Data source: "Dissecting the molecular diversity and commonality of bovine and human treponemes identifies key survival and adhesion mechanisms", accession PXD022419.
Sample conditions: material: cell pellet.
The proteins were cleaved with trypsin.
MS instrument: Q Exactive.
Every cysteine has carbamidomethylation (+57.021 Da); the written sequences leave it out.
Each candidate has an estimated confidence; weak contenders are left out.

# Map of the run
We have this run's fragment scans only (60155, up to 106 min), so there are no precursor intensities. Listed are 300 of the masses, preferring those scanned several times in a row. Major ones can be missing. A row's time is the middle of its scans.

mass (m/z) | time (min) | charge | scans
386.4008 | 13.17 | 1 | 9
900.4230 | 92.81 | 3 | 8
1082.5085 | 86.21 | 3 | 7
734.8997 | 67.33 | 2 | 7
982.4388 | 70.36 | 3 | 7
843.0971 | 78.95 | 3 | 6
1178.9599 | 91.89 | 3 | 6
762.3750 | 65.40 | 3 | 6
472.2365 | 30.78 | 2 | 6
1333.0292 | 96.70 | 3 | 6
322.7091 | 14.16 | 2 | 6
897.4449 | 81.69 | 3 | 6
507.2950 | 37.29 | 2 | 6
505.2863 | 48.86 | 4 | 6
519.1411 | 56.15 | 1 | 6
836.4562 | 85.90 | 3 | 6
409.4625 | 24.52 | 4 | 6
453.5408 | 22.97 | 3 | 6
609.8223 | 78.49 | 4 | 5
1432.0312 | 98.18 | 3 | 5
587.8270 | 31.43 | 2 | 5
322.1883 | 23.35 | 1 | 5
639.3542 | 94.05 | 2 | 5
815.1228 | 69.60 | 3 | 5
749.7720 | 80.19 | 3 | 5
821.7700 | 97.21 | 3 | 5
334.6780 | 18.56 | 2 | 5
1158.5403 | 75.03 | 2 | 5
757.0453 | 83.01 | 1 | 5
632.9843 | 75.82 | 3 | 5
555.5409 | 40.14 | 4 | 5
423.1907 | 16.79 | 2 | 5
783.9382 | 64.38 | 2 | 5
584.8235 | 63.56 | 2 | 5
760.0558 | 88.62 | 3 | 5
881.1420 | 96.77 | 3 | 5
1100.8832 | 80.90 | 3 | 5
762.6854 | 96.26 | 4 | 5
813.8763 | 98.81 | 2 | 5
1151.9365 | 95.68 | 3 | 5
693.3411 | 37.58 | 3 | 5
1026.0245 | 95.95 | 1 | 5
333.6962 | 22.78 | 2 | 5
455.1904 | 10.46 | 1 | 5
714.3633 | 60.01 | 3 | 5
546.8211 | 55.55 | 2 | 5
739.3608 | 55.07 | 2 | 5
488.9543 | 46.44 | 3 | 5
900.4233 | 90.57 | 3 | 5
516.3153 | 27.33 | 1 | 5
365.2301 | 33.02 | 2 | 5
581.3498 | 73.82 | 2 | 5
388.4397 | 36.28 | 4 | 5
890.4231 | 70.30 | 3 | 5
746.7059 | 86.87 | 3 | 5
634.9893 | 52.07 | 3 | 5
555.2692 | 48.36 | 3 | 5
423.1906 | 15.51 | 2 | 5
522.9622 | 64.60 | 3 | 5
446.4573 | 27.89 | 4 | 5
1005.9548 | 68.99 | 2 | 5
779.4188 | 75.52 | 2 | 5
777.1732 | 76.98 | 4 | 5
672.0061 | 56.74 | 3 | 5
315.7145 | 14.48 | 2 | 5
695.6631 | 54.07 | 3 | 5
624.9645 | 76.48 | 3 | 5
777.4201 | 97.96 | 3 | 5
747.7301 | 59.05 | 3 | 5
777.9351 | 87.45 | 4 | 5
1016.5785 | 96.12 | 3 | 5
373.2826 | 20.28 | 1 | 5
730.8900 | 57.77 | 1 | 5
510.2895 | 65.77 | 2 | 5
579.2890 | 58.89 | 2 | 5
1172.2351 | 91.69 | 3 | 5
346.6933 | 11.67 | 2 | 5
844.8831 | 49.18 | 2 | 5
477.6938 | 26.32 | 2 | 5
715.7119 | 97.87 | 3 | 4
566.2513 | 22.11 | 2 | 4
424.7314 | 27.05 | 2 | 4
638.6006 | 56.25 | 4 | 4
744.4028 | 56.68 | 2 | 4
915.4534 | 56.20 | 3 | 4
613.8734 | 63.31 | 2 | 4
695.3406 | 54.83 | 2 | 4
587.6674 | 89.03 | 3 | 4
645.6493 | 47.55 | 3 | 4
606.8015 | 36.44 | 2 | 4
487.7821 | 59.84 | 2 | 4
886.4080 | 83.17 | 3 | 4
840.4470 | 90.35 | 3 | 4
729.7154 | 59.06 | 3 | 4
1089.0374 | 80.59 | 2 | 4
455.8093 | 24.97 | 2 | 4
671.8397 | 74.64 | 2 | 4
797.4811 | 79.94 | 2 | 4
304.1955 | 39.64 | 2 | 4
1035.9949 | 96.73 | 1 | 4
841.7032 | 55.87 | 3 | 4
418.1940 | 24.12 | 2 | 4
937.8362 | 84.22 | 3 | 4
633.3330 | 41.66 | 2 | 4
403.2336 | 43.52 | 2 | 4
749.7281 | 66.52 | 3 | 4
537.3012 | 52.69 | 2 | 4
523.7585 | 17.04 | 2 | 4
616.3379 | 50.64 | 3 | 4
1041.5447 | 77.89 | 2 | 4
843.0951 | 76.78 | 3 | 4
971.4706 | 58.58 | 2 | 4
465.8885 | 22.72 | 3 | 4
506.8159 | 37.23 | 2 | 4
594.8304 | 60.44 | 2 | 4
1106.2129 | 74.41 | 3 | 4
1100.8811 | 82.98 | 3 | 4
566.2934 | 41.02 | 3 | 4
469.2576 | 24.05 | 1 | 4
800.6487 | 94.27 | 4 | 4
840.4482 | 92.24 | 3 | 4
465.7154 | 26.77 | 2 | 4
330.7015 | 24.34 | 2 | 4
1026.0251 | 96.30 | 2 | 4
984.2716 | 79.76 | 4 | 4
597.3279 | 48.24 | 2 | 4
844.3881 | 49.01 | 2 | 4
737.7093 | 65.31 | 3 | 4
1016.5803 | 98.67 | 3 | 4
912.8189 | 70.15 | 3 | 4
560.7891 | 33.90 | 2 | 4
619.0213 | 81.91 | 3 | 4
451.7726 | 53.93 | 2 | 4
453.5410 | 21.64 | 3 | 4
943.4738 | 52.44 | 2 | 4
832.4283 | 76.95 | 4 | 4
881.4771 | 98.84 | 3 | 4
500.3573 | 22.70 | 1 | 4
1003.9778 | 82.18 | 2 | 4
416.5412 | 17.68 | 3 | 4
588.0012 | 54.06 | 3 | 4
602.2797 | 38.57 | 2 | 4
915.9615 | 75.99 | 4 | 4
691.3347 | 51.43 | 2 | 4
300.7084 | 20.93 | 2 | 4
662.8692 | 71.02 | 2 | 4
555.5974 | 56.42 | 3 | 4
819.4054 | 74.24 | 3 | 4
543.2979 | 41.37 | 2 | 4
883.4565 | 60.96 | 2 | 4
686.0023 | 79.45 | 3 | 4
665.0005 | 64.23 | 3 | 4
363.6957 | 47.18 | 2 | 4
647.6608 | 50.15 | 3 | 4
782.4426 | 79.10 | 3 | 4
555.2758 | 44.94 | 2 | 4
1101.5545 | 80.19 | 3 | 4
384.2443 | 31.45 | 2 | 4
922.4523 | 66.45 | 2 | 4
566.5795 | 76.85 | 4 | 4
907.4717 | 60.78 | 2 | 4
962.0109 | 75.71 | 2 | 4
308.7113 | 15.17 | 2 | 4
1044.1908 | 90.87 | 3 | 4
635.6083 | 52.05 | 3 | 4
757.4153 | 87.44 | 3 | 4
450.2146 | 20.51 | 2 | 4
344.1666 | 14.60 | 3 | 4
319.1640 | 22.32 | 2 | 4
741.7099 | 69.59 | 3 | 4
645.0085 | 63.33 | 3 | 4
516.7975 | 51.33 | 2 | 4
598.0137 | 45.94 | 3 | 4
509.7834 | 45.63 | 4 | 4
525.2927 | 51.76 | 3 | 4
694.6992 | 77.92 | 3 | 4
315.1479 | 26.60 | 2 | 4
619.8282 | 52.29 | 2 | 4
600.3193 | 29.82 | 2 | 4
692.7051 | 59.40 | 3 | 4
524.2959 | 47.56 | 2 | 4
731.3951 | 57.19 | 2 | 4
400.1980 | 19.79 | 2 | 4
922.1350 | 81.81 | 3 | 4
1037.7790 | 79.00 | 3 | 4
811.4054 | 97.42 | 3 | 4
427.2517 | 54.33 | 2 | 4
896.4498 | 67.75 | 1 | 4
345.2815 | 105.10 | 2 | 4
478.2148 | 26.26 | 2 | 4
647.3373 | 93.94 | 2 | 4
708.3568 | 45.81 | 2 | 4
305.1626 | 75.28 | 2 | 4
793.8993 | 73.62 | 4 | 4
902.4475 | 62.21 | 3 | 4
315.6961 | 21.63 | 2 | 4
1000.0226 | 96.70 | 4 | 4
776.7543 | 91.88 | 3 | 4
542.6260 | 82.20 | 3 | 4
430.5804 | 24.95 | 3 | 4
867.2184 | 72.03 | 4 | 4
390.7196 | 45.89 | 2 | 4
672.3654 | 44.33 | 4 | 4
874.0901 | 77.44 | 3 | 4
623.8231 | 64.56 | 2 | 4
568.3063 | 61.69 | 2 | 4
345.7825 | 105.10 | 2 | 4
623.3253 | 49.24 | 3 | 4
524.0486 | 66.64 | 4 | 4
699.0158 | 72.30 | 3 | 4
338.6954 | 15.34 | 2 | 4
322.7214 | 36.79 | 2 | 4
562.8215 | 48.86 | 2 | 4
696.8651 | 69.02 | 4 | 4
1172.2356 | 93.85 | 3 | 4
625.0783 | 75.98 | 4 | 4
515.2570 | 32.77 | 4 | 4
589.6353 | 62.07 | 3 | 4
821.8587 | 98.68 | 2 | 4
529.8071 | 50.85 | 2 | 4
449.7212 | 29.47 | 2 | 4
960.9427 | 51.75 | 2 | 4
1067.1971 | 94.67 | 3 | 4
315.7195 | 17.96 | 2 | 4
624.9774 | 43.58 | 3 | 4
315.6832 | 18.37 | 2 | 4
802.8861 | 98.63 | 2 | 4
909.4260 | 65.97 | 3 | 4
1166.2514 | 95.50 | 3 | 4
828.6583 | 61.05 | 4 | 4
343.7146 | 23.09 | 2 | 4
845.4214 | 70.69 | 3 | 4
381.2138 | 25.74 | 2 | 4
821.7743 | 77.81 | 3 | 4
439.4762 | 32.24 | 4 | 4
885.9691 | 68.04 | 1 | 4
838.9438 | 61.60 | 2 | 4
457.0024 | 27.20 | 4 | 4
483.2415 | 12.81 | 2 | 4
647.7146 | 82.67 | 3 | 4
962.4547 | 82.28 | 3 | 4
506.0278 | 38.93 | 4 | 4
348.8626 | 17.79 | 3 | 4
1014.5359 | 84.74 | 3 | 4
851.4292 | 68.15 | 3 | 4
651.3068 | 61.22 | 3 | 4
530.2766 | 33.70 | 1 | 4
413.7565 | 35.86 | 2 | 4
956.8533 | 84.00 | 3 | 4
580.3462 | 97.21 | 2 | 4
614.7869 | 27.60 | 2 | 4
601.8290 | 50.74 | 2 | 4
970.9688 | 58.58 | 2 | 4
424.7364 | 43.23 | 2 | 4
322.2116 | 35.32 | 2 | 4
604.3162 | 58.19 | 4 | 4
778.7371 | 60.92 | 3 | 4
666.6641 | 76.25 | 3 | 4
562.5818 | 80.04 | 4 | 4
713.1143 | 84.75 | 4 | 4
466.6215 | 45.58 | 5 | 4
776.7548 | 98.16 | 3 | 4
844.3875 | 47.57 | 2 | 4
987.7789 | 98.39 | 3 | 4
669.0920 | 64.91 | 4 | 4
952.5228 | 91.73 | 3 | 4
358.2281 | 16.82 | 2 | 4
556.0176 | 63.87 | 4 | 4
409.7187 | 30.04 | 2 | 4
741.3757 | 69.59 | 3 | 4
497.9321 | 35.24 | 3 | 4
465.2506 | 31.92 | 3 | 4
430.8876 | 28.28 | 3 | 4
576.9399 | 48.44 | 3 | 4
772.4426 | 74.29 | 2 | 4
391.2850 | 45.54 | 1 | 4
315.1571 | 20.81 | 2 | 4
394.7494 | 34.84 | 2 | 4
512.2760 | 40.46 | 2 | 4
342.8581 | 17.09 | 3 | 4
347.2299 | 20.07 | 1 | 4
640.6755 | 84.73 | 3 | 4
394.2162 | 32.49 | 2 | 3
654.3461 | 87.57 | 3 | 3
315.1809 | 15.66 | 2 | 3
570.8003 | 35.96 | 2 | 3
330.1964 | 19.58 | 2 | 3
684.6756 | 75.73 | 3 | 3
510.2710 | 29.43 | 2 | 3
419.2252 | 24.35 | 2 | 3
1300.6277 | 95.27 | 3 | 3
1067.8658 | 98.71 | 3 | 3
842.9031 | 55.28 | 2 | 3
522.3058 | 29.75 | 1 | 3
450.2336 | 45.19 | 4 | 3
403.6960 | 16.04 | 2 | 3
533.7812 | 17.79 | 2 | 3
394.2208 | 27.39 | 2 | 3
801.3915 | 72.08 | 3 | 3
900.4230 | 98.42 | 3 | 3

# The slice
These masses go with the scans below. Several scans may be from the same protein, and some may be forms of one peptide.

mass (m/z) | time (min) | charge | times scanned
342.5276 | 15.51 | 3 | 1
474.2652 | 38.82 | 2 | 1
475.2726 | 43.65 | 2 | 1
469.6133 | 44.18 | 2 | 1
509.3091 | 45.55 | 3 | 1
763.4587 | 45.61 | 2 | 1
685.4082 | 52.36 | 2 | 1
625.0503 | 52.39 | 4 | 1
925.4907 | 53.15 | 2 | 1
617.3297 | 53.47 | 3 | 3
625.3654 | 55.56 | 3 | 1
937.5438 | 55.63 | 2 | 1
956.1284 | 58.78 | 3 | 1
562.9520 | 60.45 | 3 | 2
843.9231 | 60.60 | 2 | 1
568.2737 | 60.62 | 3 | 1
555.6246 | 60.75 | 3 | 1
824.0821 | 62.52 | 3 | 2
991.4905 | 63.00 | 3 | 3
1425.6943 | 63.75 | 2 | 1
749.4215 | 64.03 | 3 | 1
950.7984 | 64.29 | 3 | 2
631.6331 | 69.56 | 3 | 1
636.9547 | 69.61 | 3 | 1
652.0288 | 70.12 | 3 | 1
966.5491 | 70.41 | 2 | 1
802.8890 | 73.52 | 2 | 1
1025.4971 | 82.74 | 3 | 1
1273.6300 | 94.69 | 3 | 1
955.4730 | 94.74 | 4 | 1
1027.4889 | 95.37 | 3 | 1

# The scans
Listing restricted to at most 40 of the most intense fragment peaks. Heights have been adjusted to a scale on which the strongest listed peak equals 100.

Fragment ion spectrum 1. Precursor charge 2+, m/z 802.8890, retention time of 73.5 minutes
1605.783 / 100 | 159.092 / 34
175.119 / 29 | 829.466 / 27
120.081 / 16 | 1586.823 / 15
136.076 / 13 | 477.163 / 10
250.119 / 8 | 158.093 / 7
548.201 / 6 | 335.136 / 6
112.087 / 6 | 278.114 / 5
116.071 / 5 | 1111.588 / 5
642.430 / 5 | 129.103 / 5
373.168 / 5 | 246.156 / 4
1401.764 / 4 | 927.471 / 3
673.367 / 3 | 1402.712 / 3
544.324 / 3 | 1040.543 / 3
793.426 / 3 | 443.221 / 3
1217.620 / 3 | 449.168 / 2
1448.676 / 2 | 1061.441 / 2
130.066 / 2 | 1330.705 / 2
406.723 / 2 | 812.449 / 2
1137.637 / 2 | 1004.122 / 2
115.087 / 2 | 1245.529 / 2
Top candidate: none found

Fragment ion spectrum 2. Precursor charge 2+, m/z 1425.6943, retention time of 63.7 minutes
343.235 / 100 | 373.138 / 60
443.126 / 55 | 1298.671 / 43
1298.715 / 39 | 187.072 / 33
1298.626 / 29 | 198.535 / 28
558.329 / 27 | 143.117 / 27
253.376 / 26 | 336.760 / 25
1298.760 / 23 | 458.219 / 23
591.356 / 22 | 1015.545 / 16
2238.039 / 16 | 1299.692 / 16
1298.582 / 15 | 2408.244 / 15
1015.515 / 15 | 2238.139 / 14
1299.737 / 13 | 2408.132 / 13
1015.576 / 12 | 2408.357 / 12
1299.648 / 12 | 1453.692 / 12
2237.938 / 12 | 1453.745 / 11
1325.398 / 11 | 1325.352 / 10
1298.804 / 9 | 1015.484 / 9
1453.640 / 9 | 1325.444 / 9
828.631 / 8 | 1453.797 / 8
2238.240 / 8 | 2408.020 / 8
Top candidate: AVADGEMSIGLTYEDPSVSLEQSGAPVK
P(correct): 60%
Fragment matches:
y3	343.235
y6	558.329
y10	1015.545
y13	1298.715
a2	143.117
int(ADGE)	373.138

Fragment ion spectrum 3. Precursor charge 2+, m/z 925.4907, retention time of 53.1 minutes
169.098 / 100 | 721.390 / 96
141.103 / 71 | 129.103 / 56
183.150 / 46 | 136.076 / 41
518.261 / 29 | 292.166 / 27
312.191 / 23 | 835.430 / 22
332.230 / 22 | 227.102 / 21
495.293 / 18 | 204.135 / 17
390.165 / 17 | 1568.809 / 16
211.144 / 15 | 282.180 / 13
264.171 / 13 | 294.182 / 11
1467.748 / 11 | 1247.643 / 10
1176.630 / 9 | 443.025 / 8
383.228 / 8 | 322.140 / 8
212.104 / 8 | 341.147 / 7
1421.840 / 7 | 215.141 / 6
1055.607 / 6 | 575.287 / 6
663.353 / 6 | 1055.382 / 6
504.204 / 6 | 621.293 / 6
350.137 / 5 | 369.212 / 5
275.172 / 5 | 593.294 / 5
Top candidate: APITGYADLLNPEYKGK
P(correct): 99%
Fragment matches:
y2	204.135
y3	332.230
y4	495.293
y6	721.390
y7	835.430
y10	1176.630
y13	1467.748
y14	1568.809
b2	169.098
b3	282.180
b4	383.228
y1-18	129.103
b3-18	264.171
a2	141.103
int(PI-28)	183.150
int(PI)	211.144
int(NP)	212.104
int(IT)	215.141
int(PE)	227.102
int(YK)	292.166
int(PIT-18)	294.182
int(PIT)	312.191
int(TGY)	322.140
int(NPE)	341.147
int(YAD)	350.137
int(PITG)	369.212
int(PEY)	390.165
int(PEYK)	518.261
int(PEYKG)	575.287
Y immonium	136.076

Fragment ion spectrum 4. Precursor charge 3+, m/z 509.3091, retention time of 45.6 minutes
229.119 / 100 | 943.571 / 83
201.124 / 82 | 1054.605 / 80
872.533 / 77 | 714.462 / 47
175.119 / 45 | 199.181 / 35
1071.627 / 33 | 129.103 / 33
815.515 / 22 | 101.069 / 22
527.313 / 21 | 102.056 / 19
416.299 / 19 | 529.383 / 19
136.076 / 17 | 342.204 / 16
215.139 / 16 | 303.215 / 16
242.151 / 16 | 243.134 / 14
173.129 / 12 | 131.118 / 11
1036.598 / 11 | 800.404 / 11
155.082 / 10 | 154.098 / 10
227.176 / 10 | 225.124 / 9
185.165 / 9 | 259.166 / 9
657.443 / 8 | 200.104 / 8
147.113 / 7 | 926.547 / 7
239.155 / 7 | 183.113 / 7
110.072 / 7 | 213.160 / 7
Top candidate: VELIQAGTGQLLKR
P(correct): 99%
Fragment matches:
y1	175.119
y2	303.215
y3	416.299
y4	529.383
y5	657.443
y6	714.462
y7	815.515
y8	872.533
y9	943.571
y10	1071.627
b2	229.119
b3	342.204
y9-17	926.547
y10-17	1054.605
y10-18^2+	527.313
a2	201.124
int(LI-28)	199.181
int(QA)	200.104
int(EL-28)	215.139
int(EL-18)	225.124
int(LI)	227.176
int(IQ)	242.151
int(EL)	243.134
E immonium	102.056

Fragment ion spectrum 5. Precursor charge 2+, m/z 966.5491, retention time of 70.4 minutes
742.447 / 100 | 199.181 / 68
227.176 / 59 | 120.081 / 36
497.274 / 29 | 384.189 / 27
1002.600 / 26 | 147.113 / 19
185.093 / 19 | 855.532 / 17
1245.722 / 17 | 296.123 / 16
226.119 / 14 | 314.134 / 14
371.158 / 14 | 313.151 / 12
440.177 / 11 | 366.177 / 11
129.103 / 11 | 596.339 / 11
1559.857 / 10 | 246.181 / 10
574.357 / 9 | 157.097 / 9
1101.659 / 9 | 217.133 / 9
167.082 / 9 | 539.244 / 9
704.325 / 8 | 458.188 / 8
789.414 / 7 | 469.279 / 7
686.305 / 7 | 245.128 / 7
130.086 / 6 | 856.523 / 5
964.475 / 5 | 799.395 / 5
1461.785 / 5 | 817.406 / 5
Top candidate: IIFPSEGSVFLPAGSAIVK
P(correct): 99%
Fragment matches:
y1	147.113
y2	246.181
y6	574.357
y8	742.447
y9	855.532
y10	1002.600
y11	1101.659
y13	1245.722
y15	1461.785
b2	227.176
y1-18	129.103
y1-17	130.086
a2	199.181
int(PS-28)	157.097
int(PS-18)	167.082
int(PS)	185.093
int(FP-28)	217.133
int(PAG)	226.119
int(FP)	245.128
int(PSE-18)	296.123
int(PAGS)	313.151
int(PSE)	314.134
int(PSEG)	371.158
int(PAGSA)	384.189
int(PSEGS)	458.188
int(PAGSAI)	497.274
F immonium	120.081

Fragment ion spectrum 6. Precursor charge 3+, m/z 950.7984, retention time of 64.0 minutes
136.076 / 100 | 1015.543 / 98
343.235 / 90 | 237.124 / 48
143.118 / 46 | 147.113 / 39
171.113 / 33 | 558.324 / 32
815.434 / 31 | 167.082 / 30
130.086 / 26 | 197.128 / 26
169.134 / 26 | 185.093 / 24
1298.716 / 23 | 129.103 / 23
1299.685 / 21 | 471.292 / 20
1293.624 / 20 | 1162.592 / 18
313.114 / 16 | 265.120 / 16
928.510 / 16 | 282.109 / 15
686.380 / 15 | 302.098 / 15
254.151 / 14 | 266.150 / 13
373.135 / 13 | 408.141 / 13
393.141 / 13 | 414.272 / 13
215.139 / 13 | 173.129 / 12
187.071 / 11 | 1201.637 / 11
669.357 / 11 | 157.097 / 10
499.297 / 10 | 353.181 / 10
Top candidate: AVADGEMSIGLTYEDPSVSLEQSGAPVK
P(correct): 90%
Fragment matches:
y1	147.113
y3	343.235
y4	414.272
y5	471.292
y6	558.324
y7	686.380
y8	815.434
y9	928.510
y10	1015.543
y12	1201.637
b2	171.113
y1-18	129.103
y1-17	130.086
y7-17	669.357
a2	143.118
int(PS-28)	157.097
int(PS-18)	167.082
int(PV-28)	169.134
int(PS)	185.093
int(AD)	187.071
int(PV)	197.128
int(LT)	215.139
int(TY-28)	237.124
int(TY)	265.120
int(DGE)	302.098
int(ADGE)	373.135
int(YED)	408.141
Y immonium	136.076

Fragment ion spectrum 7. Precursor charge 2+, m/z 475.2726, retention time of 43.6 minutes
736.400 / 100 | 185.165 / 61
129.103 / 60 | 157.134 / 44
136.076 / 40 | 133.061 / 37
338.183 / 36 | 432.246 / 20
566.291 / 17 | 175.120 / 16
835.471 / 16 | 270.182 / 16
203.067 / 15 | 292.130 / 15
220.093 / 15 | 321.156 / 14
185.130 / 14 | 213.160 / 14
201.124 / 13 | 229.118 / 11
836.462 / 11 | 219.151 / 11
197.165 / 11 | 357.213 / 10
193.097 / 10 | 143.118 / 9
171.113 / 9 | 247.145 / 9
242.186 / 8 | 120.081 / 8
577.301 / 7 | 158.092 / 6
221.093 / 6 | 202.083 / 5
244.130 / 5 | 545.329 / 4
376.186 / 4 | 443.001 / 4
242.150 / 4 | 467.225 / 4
Top candidate: KIFVELSN
P(correct): 90%
Fragment matches:
y1	133.061
y2	220.093
b2	242.186
y2-18	202.083
y2-17	203.067
b6-17^2+	357.213
F immonium	120.081
Looks chimeric with: IVGLVEYR [z=2] - y1 175.120, b2 213.160, b3 270.182, y2 338.183, y3 467.225, y4 566.291, y6 736.400, y7 835.471

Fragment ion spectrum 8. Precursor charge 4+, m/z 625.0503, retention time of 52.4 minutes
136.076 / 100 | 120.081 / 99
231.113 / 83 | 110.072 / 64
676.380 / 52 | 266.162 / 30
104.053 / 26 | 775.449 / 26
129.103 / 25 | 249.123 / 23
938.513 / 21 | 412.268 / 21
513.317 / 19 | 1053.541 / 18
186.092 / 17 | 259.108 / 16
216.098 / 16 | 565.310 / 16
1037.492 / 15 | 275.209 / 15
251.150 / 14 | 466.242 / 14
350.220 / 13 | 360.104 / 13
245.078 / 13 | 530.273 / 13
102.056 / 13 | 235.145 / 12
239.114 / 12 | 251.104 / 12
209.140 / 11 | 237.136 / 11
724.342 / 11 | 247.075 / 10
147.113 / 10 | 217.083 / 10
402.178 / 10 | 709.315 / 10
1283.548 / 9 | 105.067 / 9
Top candidate: EFSQIHVIDEDMDYVYTHKK
P(correct): 90%
Fragment matches:
y1	147.113
y2	275.209
y3	412.268
y4	513.317
y5	676.380
y6	775.449
y7	938.513
y8	1053.541
y1-18	129.103
b2-18	259.108
b6-18	724.342
a1	102.056
a2	249.123
int(HV-28)	209.140
int(SQ)	216.098
int(DE-28)	217.083
int(HV)	237.136
int(TH)	239.114
int(DE)	245.078
int(DM)	247.075
int(IH)	251.150
int(HK)	266.162
int(IHV)	350.220
int(DED)	360.104
int(YTH)	402.178
int(SQIH)	466.242
int(YTHK)	530.273
M immonium	104.053
H immonium	110.072
F immonium	120.081
Y immonium	136.076

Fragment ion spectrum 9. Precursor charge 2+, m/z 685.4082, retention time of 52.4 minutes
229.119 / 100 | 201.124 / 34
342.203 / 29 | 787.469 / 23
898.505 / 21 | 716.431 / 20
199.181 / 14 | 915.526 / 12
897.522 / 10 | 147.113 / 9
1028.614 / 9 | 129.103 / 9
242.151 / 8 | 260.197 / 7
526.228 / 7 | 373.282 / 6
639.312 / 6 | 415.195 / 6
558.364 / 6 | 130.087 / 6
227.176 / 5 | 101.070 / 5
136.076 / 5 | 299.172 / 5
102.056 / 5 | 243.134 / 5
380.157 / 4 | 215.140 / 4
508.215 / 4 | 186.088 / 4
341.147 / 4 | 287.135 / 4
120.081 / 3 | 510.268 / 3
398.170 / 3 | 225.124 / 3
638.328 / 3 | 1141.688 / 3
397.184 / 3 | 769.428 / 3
Compared with scan 4, the neutral mass is about 156.10 Da lighter. Shared peaks include that scan's b2 and b3. Moved by the same mass: scan 4's y2 to 147.113 (y1 here), y3 to 260.197 (y2 here), y4 to 373.282 (y3 here), y6 to 558.364 (y5 here), y8 to 716.431 (y7 here).
Top candidate: VELIQAGTGQLLK
P(correct): 99%
Fragment matches:
y1	147.113
y2	260.197
y3	373.282
y5	558.364
y7	716.431
y8	787.469
y9	915.526
y10	1028.614
y11	1141.688
b2	229.119
b3	342.203
y1-18	129.103
y1-17	130.087
y9-18	897.522
y9-17	898.505
a2	201.124
int(GQ)	186.088
int(LI-28)	199.181
int(EL-28)	215.140
int(EL-18)	225.124
int(LI)	227.176
int(IQ)	242.151
int(EL)	243.134
int(TGQ)	287.135
int(GQL)	299.172
Q immonium	101.070
E immonium	102.056

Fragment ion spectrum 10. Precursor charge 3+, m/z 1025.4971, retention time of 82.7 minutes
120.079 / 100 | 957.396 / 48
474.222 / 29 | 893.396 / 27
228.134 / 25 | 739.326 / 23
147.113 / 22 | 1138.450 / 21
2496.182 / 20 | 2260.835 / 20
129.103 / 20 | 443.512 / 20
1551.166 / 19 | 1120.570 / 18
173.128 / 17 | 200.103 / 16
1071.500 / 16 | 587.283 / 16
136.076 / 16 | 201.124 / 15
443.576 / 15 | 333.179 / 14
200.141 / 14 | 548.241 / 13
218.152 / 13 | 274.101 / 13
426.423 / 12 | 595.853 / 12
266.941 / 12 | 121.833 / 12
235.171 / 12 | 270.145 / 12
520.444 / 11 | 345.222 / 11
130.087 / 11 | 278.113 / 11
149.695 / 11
Top candidate: ISSADPSNSSSAFAQLTNILLAM(ox)GGYEDAK
P(correct): 60%
Fragment matches:
y1	147.113
y2	218.152
y3	333.179
y7	739.326
y9	957.396
b2	201.124
b5	474.222
y1-18	129.103
y1-17	130.087
y2-18	200.141
b3-18	270.145
a2	173.128
int(AQ)	200.103
int(NI)	228.134
int(GGY)	278.113
F immonium	120.079
Y immonium	136.076

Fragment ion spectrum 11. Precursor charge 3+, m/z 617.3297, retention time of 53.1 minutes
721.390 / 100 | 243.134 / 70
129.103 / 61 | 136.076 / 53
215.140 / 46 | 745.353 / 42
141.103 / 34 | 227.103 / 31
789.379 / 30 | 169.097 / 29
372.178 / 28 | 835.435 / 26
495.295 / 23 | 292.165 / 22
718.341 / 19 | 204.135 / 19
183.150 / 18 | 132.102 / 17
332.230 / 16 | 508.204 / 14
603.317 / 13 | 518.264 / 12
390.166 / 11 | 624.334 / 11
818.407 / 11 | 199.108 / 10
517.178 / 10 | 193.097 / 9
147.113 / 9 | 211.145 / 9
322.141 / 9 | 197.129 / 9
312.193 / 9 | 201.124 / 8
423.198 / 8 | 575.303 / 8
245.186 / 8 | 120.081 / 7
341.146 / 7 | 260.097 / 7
Same neutral mass as scan 3, in a different charge state and at about the same time. Shared peaks include scan 3's b2, y2, y3, y4, y6 and y7.
Top candidate: APITGYADLLNPEYKGK
P(correct): 99%
Fragment matches:
y1	147.113
y2	204.135
y3	332.230
y4	495.295
y5	624.334
y6	721.390
y7	835.435
b2	169.097
b6	603.317
b8	789.379
y1-18	129.103
y7-17	818.407
a2	141.103
int(PI-28)	183.150
int(IT-18)	197.129
int(PE-28)	199.108
int(PI)	211.145
int(IT)	215.140
int(PE)	227.103
int(YK)	292.165
int(PIT)	312.193
int(TGY)	322.141
int(NPE)	341.146
int(PEY)	390.166
int(PEYK)	518.264
Y immonium	136.076

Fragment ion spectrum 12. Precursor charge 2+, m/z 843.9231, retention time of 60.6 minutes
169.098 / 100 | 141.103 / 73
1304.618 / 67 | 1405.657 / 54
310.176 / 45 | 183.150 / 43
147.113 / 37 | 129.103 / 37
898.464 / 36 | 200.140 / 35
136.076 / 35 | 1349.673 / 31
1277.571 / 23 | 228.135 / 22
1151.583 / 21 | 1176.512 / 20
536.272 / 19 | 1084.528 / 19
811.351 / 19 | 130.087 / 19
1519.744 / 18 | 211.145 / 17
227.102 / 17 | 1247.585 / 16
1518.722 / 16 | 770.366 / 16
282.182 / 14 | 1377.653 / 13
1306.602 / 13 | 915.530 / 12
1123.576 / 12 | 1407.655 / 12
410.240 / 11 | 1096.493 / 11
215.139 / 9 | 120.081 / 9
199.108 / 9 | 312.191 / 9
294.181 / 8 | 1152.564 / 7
Top candidate: unknown

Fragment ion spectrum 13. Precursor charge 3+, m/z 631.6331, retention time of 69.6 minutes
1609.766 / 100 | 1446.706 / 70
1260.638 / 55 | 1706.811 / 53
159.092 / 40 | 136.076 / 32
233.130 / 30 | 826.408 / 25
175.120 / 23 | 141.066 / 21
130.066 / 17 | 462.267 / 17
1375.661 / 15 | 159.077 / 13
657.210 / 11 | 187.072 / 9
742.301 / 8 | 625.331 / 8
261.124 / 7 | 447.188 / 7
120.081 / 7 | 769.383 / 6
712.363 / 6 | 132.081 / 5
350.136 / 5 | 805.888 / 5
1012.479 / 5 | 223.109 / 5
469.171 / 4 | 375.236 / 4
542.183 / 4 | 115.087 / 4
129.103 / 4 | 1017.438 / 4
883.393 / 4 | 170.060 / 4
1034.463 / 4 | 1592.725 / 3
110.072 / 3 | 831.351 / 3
Top candidate: ADPYADLLWGGSYSSIR with a sodium ion in place of a proton (+21.982 Da) (unlocalised)
P(correct): 90%
Fragment matches:
y1	175.120
y3	375.236
y4	462.267
y5	625.331
y6	712.363
y7	769.383
y8	826.408
y9	1012.479
y12	1375.661
y13	1446.706
y14	1609.766
y15	1706.811
b2	187.072
b4	447.188
y14-17	1592.725
a2	159.077
int(PY-28)	233.130
int(PY)	261.124
int(PYAD(na))	469.171
Y immonium	136.076
W immonium	159.092

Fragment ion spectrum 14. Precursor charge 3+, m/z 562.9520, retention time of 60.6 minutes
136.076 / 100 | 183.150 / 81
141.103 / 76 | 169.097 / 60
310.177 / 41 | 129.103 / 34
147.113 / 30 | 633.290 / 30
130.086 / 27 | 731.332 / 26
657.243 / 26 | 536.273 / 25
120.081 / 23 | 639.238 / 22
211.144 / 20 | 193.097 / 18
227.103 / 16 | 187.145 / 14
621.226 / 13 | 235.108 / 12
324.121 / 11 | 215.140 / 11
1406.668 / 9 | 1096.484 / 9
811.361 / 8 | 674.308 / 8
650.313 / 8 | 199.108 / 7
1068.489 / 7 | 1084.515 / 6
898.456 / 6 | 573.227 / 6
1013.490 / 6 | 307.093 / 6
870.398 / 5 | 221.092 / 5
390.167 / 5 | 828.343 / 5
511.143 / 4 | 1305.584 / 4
Top candidate: no reliable match

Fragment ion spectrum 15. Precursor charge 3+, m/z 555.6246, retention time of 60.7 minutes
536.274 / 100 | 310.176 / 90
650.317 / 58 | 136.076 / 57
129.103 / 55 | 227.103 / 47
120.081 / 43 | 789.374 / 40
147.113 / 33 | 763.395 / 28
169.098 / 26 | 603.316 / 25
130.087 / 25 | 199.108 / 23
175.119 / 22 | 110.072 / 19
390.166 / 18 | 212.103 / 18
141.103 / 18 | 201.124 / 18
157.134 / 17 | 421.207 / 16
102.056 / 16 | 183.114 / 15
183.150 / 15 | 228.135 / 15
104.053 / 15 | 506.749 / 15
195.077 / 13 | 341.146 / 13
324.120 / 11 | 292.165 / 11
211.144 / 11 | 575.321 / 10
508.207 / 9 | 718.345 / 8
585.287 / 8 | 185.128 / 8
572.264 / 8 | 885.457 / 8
Relative to scan 3, the neutral mass is about 185.11 Da lighter. The peaks in common include that scan's b2. Shifted by that mass: scan 3's y3 to 147.113 (y1 here), y4 to 310.176 (y2 here), y6 to 536.274 (y4 here), y7 to 650.317 (y5 here).
Top candidate: APITGYADLLNPEYK
P(correct): 99%
Fragment matches:
y1	147.113
y2	310.176
y4	536.274
y5	650.317
y6	763.395
b2	169.098
b6	603.316
b8	789.374
y1-18	129.103
y1-17	130.087
y2-18	292.165
y3-18	421.207
a2	141.103
a6	575.321
int(PI-28)	183.150
int(PE-28)	199.108
int(PI)	211.144
int(NP)	212.103
int(PE)	227.103
int(LN)	228.135
int(NPE)	341.146
int(PEY)	390.166
E immonium	102.056
Y immonium	136.076

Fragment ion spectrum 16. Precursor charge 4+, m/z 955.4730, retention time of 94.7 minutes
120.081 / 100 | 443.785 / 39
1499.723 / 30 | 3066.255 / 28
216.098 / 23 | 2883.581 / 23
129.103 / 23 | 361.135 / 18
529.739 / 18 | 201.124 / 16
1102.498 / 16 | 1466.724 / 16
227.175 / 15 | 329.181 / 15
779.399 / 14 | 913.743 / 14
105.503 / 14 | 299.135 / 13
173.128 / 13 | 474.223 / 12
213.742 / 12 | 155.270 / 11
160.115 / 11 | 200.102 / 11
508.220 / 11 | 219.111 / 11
Top candidate: ISSADPSNSSSAFAQLTNILLAMGGYEDAKAWEFVK
P(correct): 60%
Fragment matches:
y6	779.399
y13	1499.723
b2	201.124
b5	474.223
y1-18	129.103
a2	173.128
int(PSN)	299.135
int(LTN)	329.181
int(SSAD)	361.135
F immonium	120.081

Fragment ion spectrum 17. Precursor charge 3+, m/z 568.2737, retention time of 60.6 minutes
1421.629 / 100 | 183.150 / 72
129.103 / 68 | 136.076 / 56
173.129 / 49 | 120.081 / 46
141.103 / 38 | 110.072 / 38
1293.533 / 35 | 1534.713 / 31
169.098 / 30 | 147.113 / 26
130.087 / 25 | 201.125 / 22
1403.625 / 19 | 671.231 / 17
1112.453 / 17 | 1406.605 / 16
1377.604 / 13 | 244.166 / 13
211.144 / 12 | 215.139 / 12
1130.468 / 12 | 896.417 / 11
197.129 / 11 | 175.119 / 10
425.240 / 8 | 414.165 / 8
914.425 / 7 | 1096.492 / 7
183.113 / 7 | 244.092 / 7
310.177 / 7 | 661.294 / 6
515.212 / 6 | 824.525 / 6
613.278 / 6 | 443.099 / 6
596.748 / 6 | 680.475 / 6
Top candidate: APITGYADLLNPEYK with a calcium ion in place of two protons (+37.947 Da); the site is not settled
P(correct): 40%
Fragment matches:
y1	147.113
y2	310.177
y7	914.425
y12	1421.629
y13	1534.713
b2	169.098
y1-18	129.103
y1-17	130.087
y5-17	671.231
y7-18	896.417
y12-18	1403.625
a2	141.103
int(PI-28)	183.150
int(IT-18)	197.129
int(PI)	211.144
int(IT)	215.139
Y immonium	136.076

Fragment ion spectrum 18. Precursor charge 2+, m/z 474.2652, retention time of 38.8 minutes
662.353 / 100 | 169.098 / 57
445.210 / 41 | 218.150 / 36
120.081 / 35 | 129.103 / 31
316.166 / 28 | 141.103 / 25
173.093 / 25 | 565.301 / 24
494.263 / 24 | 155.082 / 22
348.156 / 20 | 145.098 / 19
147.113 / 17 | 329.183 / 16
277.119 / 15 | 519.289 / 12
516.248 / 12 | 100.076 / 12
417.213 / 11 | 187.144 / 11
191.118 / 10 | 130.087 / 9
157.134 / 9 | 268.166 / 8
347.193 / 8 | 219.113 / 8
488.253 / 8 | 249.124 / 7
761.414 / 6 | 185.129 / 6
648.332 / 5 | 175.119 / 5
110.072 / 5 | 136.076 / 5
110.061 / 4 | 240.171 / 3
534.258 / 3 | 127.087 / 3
Top candidate: ATIPAFEAK
P(correct): 99%
Fragment matches:
y1	147.113
y2	218.150
y3	347.193
y4	494.263
y5	565.301
y6	662.353
b2	173.093
y1-18	129.103
y1-17	130.087
y3-18	329.183
b2-18	155.082
b3-18	268.166
a2	145.098
int(PA-28)	141.103
int(PA)	169.098
int(AF-28)	191.118
int(AF)	219.113
int(FE-28)	249.124
int(FE)	277.119
int(PAF)	316.166
int(AFE)	348.156
int(PAFE)	445.210
int(PAFEA)	516.248
F immonium	120.081

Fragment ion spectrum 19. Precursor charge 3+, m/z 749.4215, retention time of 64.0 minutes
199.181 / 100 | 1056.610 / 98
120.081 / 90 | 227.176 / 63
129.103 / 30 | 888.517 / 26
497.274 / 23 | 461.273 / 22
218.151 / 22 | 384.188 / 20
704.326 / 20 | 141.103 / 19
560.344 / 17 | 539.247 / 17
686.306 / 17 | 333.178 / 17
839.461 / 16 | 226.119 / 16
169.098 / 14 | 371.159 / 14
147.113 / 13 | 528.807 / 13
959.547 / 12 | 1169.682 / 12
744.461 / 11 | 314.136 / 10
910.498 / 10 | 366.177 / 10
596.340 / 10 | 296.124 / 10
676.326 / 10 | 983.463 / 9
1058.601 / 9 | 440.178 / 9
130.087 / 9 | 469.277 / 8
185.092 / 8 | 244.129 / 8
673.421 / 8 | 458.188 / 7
Relative to scan 5, the neutral mass is about 314.16 Da heavier. Shared peaks include scan 5's b2 and y1. Shifted by that mass: that scan's y2 to 560.344 (y5 here), y6 to 888.517 (y9 here), y8 to 1056.610 (y11 here), y9 to 1169.682 (y12 here).
Top candidate: IIFPSEGSVFLPAGSAIVKDAK
P(correct): 99%
Fragment matches:
y1	147.113
y2	218.151
y3	333.178
y4	461.273
y5	560.344
y6	673.421
y7	744.461
y9	888.517
y10	959.547
y11	1056.610
y11^2+	528.807
y12	1169.682
b2	227.176
y1-18	129.103
y1-17	130.087
a2	199.181
int(PA-28)	141.103
int(PA)	169.098
int(PS)	185.092
int(PAG)	226.119
int(KD)	244.129
int(PSE-18)	296.124
int(PSE)	314.136
int(PSEG)	371.159
int(PAGSA)	384.188
int(PSEGS)	458.188
int(PAGSAI)	497.274
F immonium	120.081

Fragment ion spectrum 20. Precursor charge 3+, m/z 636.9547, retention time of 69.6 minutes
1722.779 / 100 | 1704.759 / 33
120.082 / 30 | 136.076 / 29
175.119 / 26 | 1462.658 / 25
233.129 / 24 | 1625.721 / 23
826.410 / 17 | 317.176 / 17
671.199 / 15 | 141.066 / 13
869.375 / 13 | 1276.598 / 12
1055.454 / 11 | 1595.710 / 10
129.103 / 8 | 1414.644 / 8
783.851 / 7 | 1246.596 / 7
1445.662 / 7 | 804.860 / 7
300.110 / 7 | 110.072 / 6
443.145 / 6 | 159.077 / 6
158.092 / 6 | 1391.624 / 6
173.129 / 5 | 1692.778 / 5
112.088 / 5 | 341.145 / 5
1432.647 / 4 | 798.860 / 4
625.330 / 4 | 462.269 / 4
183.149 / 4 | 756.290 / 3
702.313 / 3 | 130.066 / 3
Compared with scan 13, this peptide measures about 15.96 Da heavier. Shared peaks include scan 13's y1, y4, y5 and y8. Moved by the same mass: scan 13's y12 to 1391.624, y13 to 1462.658, y14 to 1625.721, y15 to 1722.779.
Top candidate: ADPYADLLWGGSYSSIR plus a calcium ion in place of two protons (+37.947 Da), site not determined
P(correct): 90%
Fragment matches:
y1	175.119
y4	462.269
y5	625.330
y8	826.410
y12	1391.624
y13	1462.658
y14	1625.721
y15	1722.779
b6	671.199
y1-17	158.092
y13-17	1445.662
y14-17^2+	804.860
y15-18	1704.759
a2	159.077
R-17 immonium	112.088
Y immonium	136.076

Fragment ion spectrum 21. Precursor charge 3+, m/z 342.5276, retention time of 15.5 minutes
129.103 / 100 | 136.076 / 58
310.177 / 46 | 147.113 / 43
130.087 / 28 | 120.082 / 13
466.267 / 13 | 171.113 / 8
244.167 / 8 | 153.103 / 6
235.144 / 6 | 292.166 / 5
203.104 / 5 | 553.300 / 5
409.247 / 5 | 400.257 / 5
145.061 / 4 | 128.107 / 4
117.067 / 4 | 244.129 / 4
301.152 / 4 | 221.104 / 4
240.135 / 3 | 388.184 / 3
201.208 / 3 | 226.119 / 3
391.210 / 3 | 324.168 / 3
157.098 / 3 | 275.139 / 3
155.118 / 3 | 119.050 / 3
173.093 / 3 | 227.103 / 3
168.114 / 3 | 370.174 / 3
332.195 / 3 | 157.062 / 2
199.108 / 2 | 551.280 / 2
Top candidate: IKGSSSGVYK
P(correct): 99%
Fragment matches:
y1	147.113
y2	310.177
y3	409.247
y4	466.267
y5	553.300
y1-18	129.103
y1-17	130.087
y2-18	292.166
int(GS-28)	117.067
int(GS)	145.061
int(GV)	157.098
int(SGV-18)	226.119
int(SGV)	244.129
Y immonium	136.076

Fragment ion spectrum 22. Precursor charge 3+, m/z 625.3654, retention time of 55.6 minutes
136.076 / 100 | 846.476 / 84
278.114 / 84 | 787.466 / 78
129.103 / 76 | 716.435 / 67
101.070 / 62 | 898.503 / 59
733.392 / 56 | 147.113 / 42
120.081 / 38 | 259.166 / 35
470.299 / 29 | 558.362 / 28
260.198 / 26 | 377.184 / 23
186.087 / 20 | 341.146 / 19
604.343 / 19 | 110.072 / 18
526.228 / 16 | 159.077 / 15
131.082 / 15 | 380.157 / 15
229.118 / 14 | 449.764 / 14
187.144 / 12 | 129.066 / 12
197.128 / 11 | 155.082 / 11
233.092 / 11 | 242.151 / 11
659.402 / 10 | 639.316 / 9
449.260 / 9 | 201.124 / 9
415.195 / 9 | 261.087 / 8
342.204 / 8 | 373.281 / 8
Relative to scan 9, the neutral mass is about 504.27 Da heavier. The peaks in common include scan 9's y1, y2, y3, y5, y7 and y8. Shifted by that mass: scan 9's b2 to 733.392 (b6 here), b3 to 846.476 (b7 here).
Top candidate: YNVKVELIQAGTGQLLK
P(correct): 99%
Fragment matches:
y1	147.113
y2	260.198
y3	373.281
y3^2+	187.144
y5	558.362
y6	659.402
y7	716.435
y8	787.466
b2	278.114
b3	377.184
b5	604.343
b6	733.392
b7	846.476
y1-18	129.103
y9-17	898.503
y9-18^2+	449.260
b2-17	261.087
int(AG)	129.066
int(GT-28)	131.082
int(GT)	159.077
int(GQ)	186.087
int(VE-28)	201.124
int(VE)	229.118
int(IQ)	242.151
int(VEL)	342.204
int(KVEL)	470.299
Q immonium	101.070
Y immonium	136.076

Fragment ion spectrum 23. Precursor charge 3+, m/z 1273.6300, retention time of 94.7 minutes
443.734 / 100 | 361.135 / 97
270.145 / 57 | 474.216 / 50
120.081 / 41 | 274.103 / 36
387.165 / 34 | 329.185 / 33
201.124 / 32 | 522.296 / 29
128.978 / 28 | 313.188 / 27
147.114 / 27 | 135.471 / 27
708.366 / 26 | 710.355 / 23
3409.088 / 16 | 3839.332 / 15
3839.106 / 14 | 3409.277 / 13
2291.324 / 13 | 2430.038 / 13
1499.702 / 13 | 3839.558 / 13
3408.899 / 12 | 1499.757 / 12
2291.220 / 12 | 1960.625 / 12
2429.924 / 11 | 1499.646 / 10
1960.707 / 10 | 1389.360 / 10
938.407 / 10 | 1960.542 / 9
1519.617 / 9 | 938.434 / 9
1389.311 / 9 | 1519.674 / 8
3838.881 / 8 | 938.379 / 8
Top candidate: ISSADPSNSSSAFAQLTNILLAMGGYEDAKAWEFVK
P(correct): 60%
Fragment matches:
y1	147.114
y4	522.296
y5	708.366
y13	1499.702
b2	201.124
b5	474.216
b3-18	270.145
int(SAD)	274.103
int(AQL)	313.188
int(SSAD)	361.135
int(AWE)	387.165
F immonium	120.081

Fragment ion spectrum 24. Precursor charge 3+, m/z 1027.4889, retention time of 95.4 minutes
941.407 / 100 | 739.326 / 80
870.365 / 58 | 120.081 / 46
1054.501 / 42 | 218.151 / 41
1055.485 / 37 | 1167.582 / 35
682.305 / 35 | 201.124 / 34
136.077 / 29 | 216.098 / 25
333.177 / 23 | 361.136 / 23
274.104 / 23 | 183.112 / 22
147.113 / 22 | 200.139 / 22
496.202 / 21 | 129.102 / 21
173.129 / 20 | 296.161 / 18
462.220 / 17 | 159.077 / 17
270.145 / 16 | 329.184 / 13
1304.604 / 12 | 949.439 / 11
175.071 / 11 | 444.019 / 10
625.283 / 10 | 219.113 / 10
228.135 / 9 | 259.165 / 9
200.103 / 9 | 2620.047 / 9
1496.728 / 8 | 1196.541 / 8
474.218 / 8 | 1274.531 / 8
Top candidate: ISSADPSNSSSAFAQLTNILLAMGGYEDAK with a sodium ion in place of a proton (+21.982 Da); the site is not settled
P(correct): 40%
Fragment matches:
y1	147.113
y2	218.151
y3	333.177
y4	462.220
y5	625.283
y6	682.305
y7	739.326
y8	870.365
y9	941.407
y11	1167.582
b2	201.124
b5	496.202
y1-18	129.102
y2-18	200.139
b2-18	183.112
b3-18	270.145
a2	173.129
int(SA)	159.077
int(SS)	175.071
int(AQ)	200.103
int(TN)	216.098
int(AF)	219.113
int(NI)	228.135
int(LTN)	329.184
F immonium	120.081
Y immonium	136.077

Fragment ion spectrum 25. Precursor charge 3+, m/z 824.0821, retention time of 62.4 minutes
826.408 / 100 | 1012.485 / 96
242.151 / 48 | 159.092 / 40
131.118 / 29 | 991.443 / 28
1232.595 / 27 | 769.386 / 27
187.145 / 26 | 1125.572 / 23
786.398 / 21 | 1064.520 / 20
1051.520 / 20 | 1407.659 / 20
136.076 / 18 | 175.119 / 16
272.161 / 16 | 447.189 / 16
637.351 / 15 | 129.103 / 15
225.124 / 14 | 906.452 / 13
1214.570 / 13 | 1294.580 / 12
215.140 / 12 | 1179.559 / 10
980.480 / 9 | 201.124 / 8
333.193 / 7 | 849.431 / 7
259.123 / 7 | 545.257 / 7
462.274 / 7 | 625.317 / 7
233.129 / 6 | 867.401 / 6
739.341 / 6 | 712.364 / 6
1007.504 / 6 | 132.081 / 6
Compared with scan 13, this peptide measures about 577.35 Da heavier. Recurring here: that scan's y1, y6, y7, y8 and y9.
Top candidate: LQTEKADPYADLLWGGSYSSIR
P(correct): 99%
Fragment matches:
y1	175.119
y6	712.364
y7	769.386
y8	826.408
y9	1012.485
y10	1125.572
y19^2+	1064.520
b2	242.151
b7	786.398
b2-17	225.124
b11-18	1214.570
int(SI)	201.124
int(ADPY)	447.189
Y immonium	136.076
W immonium	159.092
Looks chimeric with: TLGVNIAIQNYEWK [z=2] - b2 215.140, b3 272.161, y2 333.193, y5 739.341, y6 867.401, y7 980.480, y8 1051.520

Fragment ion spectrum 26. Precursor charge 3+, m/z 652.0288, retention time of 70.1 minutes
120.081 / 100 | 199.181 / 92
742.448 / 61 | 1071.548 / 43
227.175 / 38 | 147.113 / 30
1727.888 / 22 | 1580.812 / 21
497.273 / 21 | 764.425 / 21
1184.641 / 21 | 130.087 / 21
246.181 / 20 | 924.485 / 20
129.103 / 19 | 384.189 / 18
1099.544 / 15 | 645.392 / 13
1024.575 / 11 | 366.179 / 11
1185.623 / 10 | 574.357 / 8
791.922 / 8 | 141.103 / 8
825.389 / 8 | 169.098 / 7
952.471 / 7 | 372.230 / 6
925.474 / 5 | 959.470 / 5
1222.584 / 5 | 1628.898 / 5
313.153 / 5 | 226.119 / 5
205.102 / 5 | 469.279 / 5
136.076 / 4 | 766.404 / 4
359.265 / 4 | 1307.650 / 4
Against scan 5, the neutral mass is about 21.98 Da heavier. Recurring here: scan 5's b2, y1, y2, y6 and y8.
Top candidate: IIFPSEGSVFLPAGSAIVK with a sodium ion in place of a proton (+21.982 Da) (unlocalised)
P(correct): 90%
Fragment matches:
y1	147.113
y2	246.181
y3	359.265
y6	574.357
y7	645.392
y8	742.448
y16	1580.812
y17	1727.888
b2	227.175
b9	952.471
b10	1099.544
y1-18	129.103
y1-17	130.087
a2	199.181
a9	924.485
a10	1071.548
int(PA-28)	141.103
int(PA)	169.098
int(PAG)	226.119
int(PAGS)	313.153
int(PAGSA)	384.189
int(PAGSAI)	497.273
F immonium	120.081

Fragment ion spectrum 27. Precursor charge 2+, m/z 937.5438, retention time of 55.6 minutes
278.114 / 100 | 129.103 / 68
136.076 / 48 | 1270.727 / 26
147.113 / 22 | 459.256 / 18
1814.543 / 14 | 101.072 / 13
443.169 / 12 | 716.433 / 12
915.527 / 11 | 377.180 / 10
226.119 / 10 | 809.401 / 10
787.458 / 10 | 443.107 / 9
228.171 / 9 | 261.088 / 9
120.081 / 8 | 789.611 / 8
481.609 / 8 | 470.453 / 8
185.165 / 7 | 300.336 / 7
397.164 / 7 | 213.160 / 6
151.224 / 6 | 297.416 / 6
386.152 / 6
The same neutral mass as scan 22, at another charge and at about the same time. Shared peaks include that scan's b2, b3, y1, y7 and y8.
Top candidate: YNVKVELIQAGTGQLLK
P(correct): 90%
Fragment matches:
y1	147.113
y7	716.433
y8	787.458
y9	915.527
y12	1270.727
b2	278.114
b3	377.180
y1-18	129.103
b2-17	261.088
int(VK)	228.171
Q immonium	101.072
Y immonium	136.076

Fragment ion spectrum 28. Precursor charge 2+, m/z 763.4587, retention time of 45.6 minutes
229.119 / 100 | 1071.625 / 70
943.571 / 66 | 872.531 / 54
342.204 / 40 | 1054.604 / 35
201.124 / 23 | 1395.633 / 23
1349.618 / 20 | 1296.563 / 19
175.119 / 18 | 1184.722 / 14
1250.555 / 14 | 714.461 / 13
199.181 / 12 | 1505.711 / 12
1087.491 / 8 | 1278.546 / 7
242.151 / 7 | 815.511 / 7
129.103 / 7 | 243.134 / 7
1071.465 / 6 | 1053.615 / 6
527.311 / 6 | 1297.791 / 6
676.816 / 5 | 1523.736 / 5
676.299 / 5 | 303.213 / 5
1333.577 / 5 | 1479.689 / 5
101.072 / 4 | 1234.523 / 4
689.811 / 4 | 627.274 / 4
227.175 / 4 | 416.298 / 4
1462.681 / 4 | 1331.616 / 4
The same neutral mass as scan 4, in a different charge state and at about the same time. Recurring here: scan 4's y1, y2, y3, y6, y7, y8, y9 and y10.
Top candidate: VELIQAGTGQLLKR
P(correct): 99%
Fragment matches:
y1	175.119
y2	303.213
y3	416.298
y6	714.461
y7	815.511
y8	872.531
y9	943.571
y10	1071.625
y11	1184.722
y12	1297.791
b2	229.119
b3	342.204
y10-18	1053.615
y10-17	1054.604
y10-18^2+	527.311
a2	201.124
int(LI-28)	199.181
int(LI)	227.175
int(IQ)	242.151
int(EL)	243.134
Q immonium	101.072

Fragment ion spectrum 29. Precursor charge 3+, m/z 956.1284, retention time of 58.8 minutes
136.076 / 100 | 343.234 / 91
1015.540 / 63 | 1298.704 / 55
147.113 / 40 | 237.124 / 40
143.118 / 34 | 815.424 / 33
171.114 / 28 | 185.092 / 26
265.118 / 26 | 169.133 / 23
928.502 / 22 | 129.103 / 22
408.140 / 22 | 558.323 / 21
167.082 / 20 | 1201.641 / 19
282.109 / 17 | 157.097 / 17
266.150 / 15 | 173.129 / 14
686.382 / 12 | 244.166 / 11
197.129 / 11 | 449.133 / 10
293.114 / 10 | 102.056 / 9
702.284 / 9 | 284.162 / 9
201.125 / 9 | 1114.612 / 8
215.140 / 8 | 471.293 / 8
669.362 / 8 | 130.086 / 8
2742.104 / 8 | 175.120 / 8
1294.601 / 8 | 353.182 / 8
Compared with scan 6, this peptide measures about 15.99 Da heavier. The peaks in common include that scan's y3, y5, y6, y7, y8, y9, y10 and y12.
Top candidate: AVADGEM(ox)SIGLTYEDPSVSLEQSGAPVK
P(correct): 90%
Fragment matches:
y1	147.113
y3	343.234
y5	471.293
y6	558.323
y7	686.382
y8	815.424
y9	928.502
y10	1015.540
y11	1114.612
y12	1201.641
y13	1298.704
b2	171.114
y1-18	129.103
y1-17	130.086
y7-17	669.362
a2	143.118
int(PS-28)	157.097
int(PS-18)	167.082
int(PV-28)	169.133
int(SI-28)	173.129
int(PS)	185.092
int(PV)	197.129
int(SI)	201.125
int(LT)	215.140
int(TY-28)	237.124
int(TY)	265.118
int(PSV-18)	266.150
int(PSV)	284.162
int(YE)	293.114
int(YED)	408.140
int(DGEM(ox))	449.133
E immonium	102.056
Y immonium	136.076

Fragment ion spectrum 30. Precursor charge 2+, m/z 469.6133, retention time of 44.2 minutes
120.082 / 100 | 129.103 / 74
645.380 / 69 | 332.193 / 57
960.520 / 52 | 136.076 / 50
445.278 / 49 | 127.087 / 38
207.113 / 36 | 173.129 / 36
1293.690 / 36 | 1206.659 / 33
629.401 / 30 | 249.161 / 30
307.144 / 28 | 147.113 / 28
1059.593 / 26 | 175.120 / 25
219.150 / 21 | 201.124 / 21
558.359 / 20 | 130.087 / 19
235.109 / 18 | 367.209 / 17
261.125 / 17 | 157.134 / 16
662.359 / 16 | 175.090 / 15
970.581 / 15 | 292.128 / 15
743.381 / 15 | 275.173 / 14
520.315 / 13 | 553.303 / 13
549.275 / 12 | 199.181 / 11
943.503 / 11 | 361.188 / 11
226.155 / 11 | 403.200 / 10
Top candidate: no confident match
A peptide near this m/z would explain some peaks: LSFVTVDSNLRR [z=3] - y1 175.120, b2 201.124, y5 645.380, y8 960.520, y9 1059.593, y10 1206.659, y11 1293.690

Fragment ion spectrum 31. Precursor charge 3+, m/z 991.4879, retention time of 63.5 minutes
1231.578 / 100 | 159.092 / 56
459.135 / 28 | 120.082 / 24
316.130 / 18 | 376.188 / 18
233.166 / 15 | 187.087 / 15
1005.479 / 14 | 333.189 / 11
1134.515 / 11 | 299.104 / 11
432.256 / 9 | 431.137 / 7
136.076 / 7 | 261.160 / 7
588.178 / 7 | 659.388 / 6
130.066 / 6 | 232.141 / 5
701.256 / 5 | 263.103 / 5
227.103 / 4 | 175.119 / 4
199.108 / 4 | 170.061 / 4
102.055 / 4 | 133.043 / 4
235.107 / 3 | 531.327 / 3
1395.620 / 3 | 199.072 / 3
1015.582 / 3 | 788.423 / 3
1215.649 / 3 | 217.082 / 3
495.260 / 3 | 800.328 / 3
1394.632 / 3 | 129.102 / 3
Top candidate: FIDFIISEECQNNFAETTSNRPVIK
P(correct): 60%
Fragment matches:
y9	1015.582
y11	1215.649
b2	261.160
b3	376.188
y1-18	129.102
a2	233.166
E immonium	102.055
F immonium	120.082
C(cam) immonium	133.043

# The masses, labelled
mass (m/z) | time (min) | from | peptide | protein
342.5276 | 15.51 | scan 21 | IKGSSSGVYK | ABC transporter, solute-binding protein (A0A0B7GSH4)
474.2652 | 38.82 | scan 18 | ATIPAFEAK | ABC transporter, solute-binding protein (A0A0B7GSH4)
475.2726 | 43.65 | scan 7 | KIFVELSN | ABC transporter, solute-binding protein (A0A0B7GSH4)
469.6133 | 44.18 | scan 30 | not assigned | -
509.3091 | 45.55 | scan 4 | VELIQAGTGQLLKR | ABC transporter, solute-binding protein (A0A0B7GSH4)
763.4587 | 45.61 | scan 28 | VELIQAGTGQLLKR | ABC transporter, solute-binding protein (A0A0B7GSH4)
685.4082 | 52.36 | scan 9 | VELIQAGTGQLLK | ABC transporter, solute-binding protein (A0A0B7GSH4)
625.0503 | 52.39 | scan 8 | EFSQIHVIDEDMDYVYTHKK | ABC transporter, solute-binding protein (A0A0B7GSH4)
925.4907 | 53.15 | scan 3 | APITGYADLLNPEYKGK | ABC transporter, solute-binding protein (A0A0B7GSH4)
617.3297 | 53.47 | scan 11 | APITGYADLLNPEYKGK | ABC transporter, solute-binding protein (A0A0B7GSH4)
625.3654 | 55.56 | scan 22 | YNVKVELIQAGTGQLLK | ABC transporter, solute-binding protein (A0A0B7GSH4)
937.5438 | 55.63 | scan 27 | YNVKVELIQAGTGQLLK | ABC transporter, solute-binding protein (A0A0B7GSH4)
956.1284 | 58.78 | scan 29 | AVADGEM(ox)SIGLTYEDPSVSLEQSGAPVK | ABC transporter, solute-binding protein (A0A0B7GSH4)
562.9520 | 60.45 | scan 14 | not assigned | -
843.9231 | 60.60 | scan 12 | not assigned | -
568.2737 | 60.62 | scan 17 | APITGYADLLNPEYK with a calcium ion in place of two protons (+37.947 Da) (unlocalised) (only a guess) | ABC transporter, solute-binding protein (A0A0B7GSH4), if the peptide is right
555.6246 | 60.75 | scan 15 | APITGYADLLNPEYK | ABC transporter, solute-binding protein (A0A0B7GSH4)
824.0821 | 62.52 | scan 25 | LQTEKADPYADLLWGGSYSSIR | ABC transporter, solute-binding protein (A0A0B7GSH4)
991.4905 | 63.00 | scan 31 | FIDFIISEECQNNFAETTSNRPVIK (uncertain) | ABC transporter, solute-binding protein (A0A0B7GSH4), if the peptide is right
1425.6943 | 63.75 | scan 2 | AVADGEMSIGLTYEDPSVSLEQSGAPVK (uncertain) | ABC transporter, solute-binding protein (A0A0B7GSH4), if the peptide is right
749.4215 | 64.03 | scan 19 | IIFPSEGSVFLPAGSAIVKDAK | ABC transporter, solute-binding protein (A0A0B7GSH4)
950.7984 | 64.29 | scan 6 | AVADGEMSIGLTYEDPSVSLEQSGAPVK | ABC transporter, solute-binding protein (A0A0B7GSH4)
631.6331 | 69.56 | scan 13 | ADPYADLLWGGSYSSIR and a sodium ion in place of a proton (+21.982 Da), position not fixed by the fragments | ABC transporter, solute-binding protein (A0A0B7GSH4)
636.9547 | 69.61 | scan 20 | ADPYADLLWGGSYSSIR with a calcium ion in place of two protons (+37.947 Da); the site is not settled | ABC transporter, solute-binding protein (A0A0B7GSH4)
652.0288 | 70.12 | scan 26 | IIFPSEGSVFLPAGSAIVK + a sodium ion in place of a proton (+21.982 Da) (site open) | ABC transporter, solute-binding protein (A0A0B7GSH4)
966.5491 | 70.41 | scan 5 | IIFPSEGSVFLPAGSAIVK | ABC transporter, solute-binding protein (A0A0B7GSH4)
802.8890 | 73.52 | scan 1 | not assigned | -
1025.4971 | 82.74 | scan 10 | ISSADPSNSSSAFAQLTNILLAM(ox)GGYEDAK (uncertain) | ABC transporter, solute-binding protein (A0A0B7GSH4), if the peptide is right
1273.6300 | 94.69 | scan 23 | ISSADPSNSSSAFAQLTNILLAMGGYEDAKAWEFVK (uncertain) | ABC transporter, solute-binding protein (A0A0B7GSH4), if the peptide is right
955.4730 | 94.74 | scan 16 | ISSADPSNSSSAFAQLTNILLAMGGYEDAKAWEFVK (uncertain) | ABC transporter, solute-binding protein (A0A0B7GSH4), if the peptide is right
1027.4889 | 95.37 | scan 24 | ISSADPSNSSSAFAQLTNILLAMGGYEDAK plus a sodium ion in place of a proton (+21.982 Da), site not determined (only a guess) | ABC transporter, solute-binding protein (A0A0B7GSH4), if the peptide is right

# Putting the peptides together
- Scans 3, 4, 5, 6, 7, 8, 9, 11, 13, 15, 18, 19, 20, 21, 22, 25, 26, 27, 28 and 29: 14 peptides of ABC transporter, solute-binding protein (FUT82_08720, A0A0B7GSH4, Treponema phagedenis). These scans cover residues 44-92, 139-155, 201-260, 302-321 and 329-336 of its 336 residues. Scans 2, 10, 16, 17, 23, 24 and 31 may belong here too.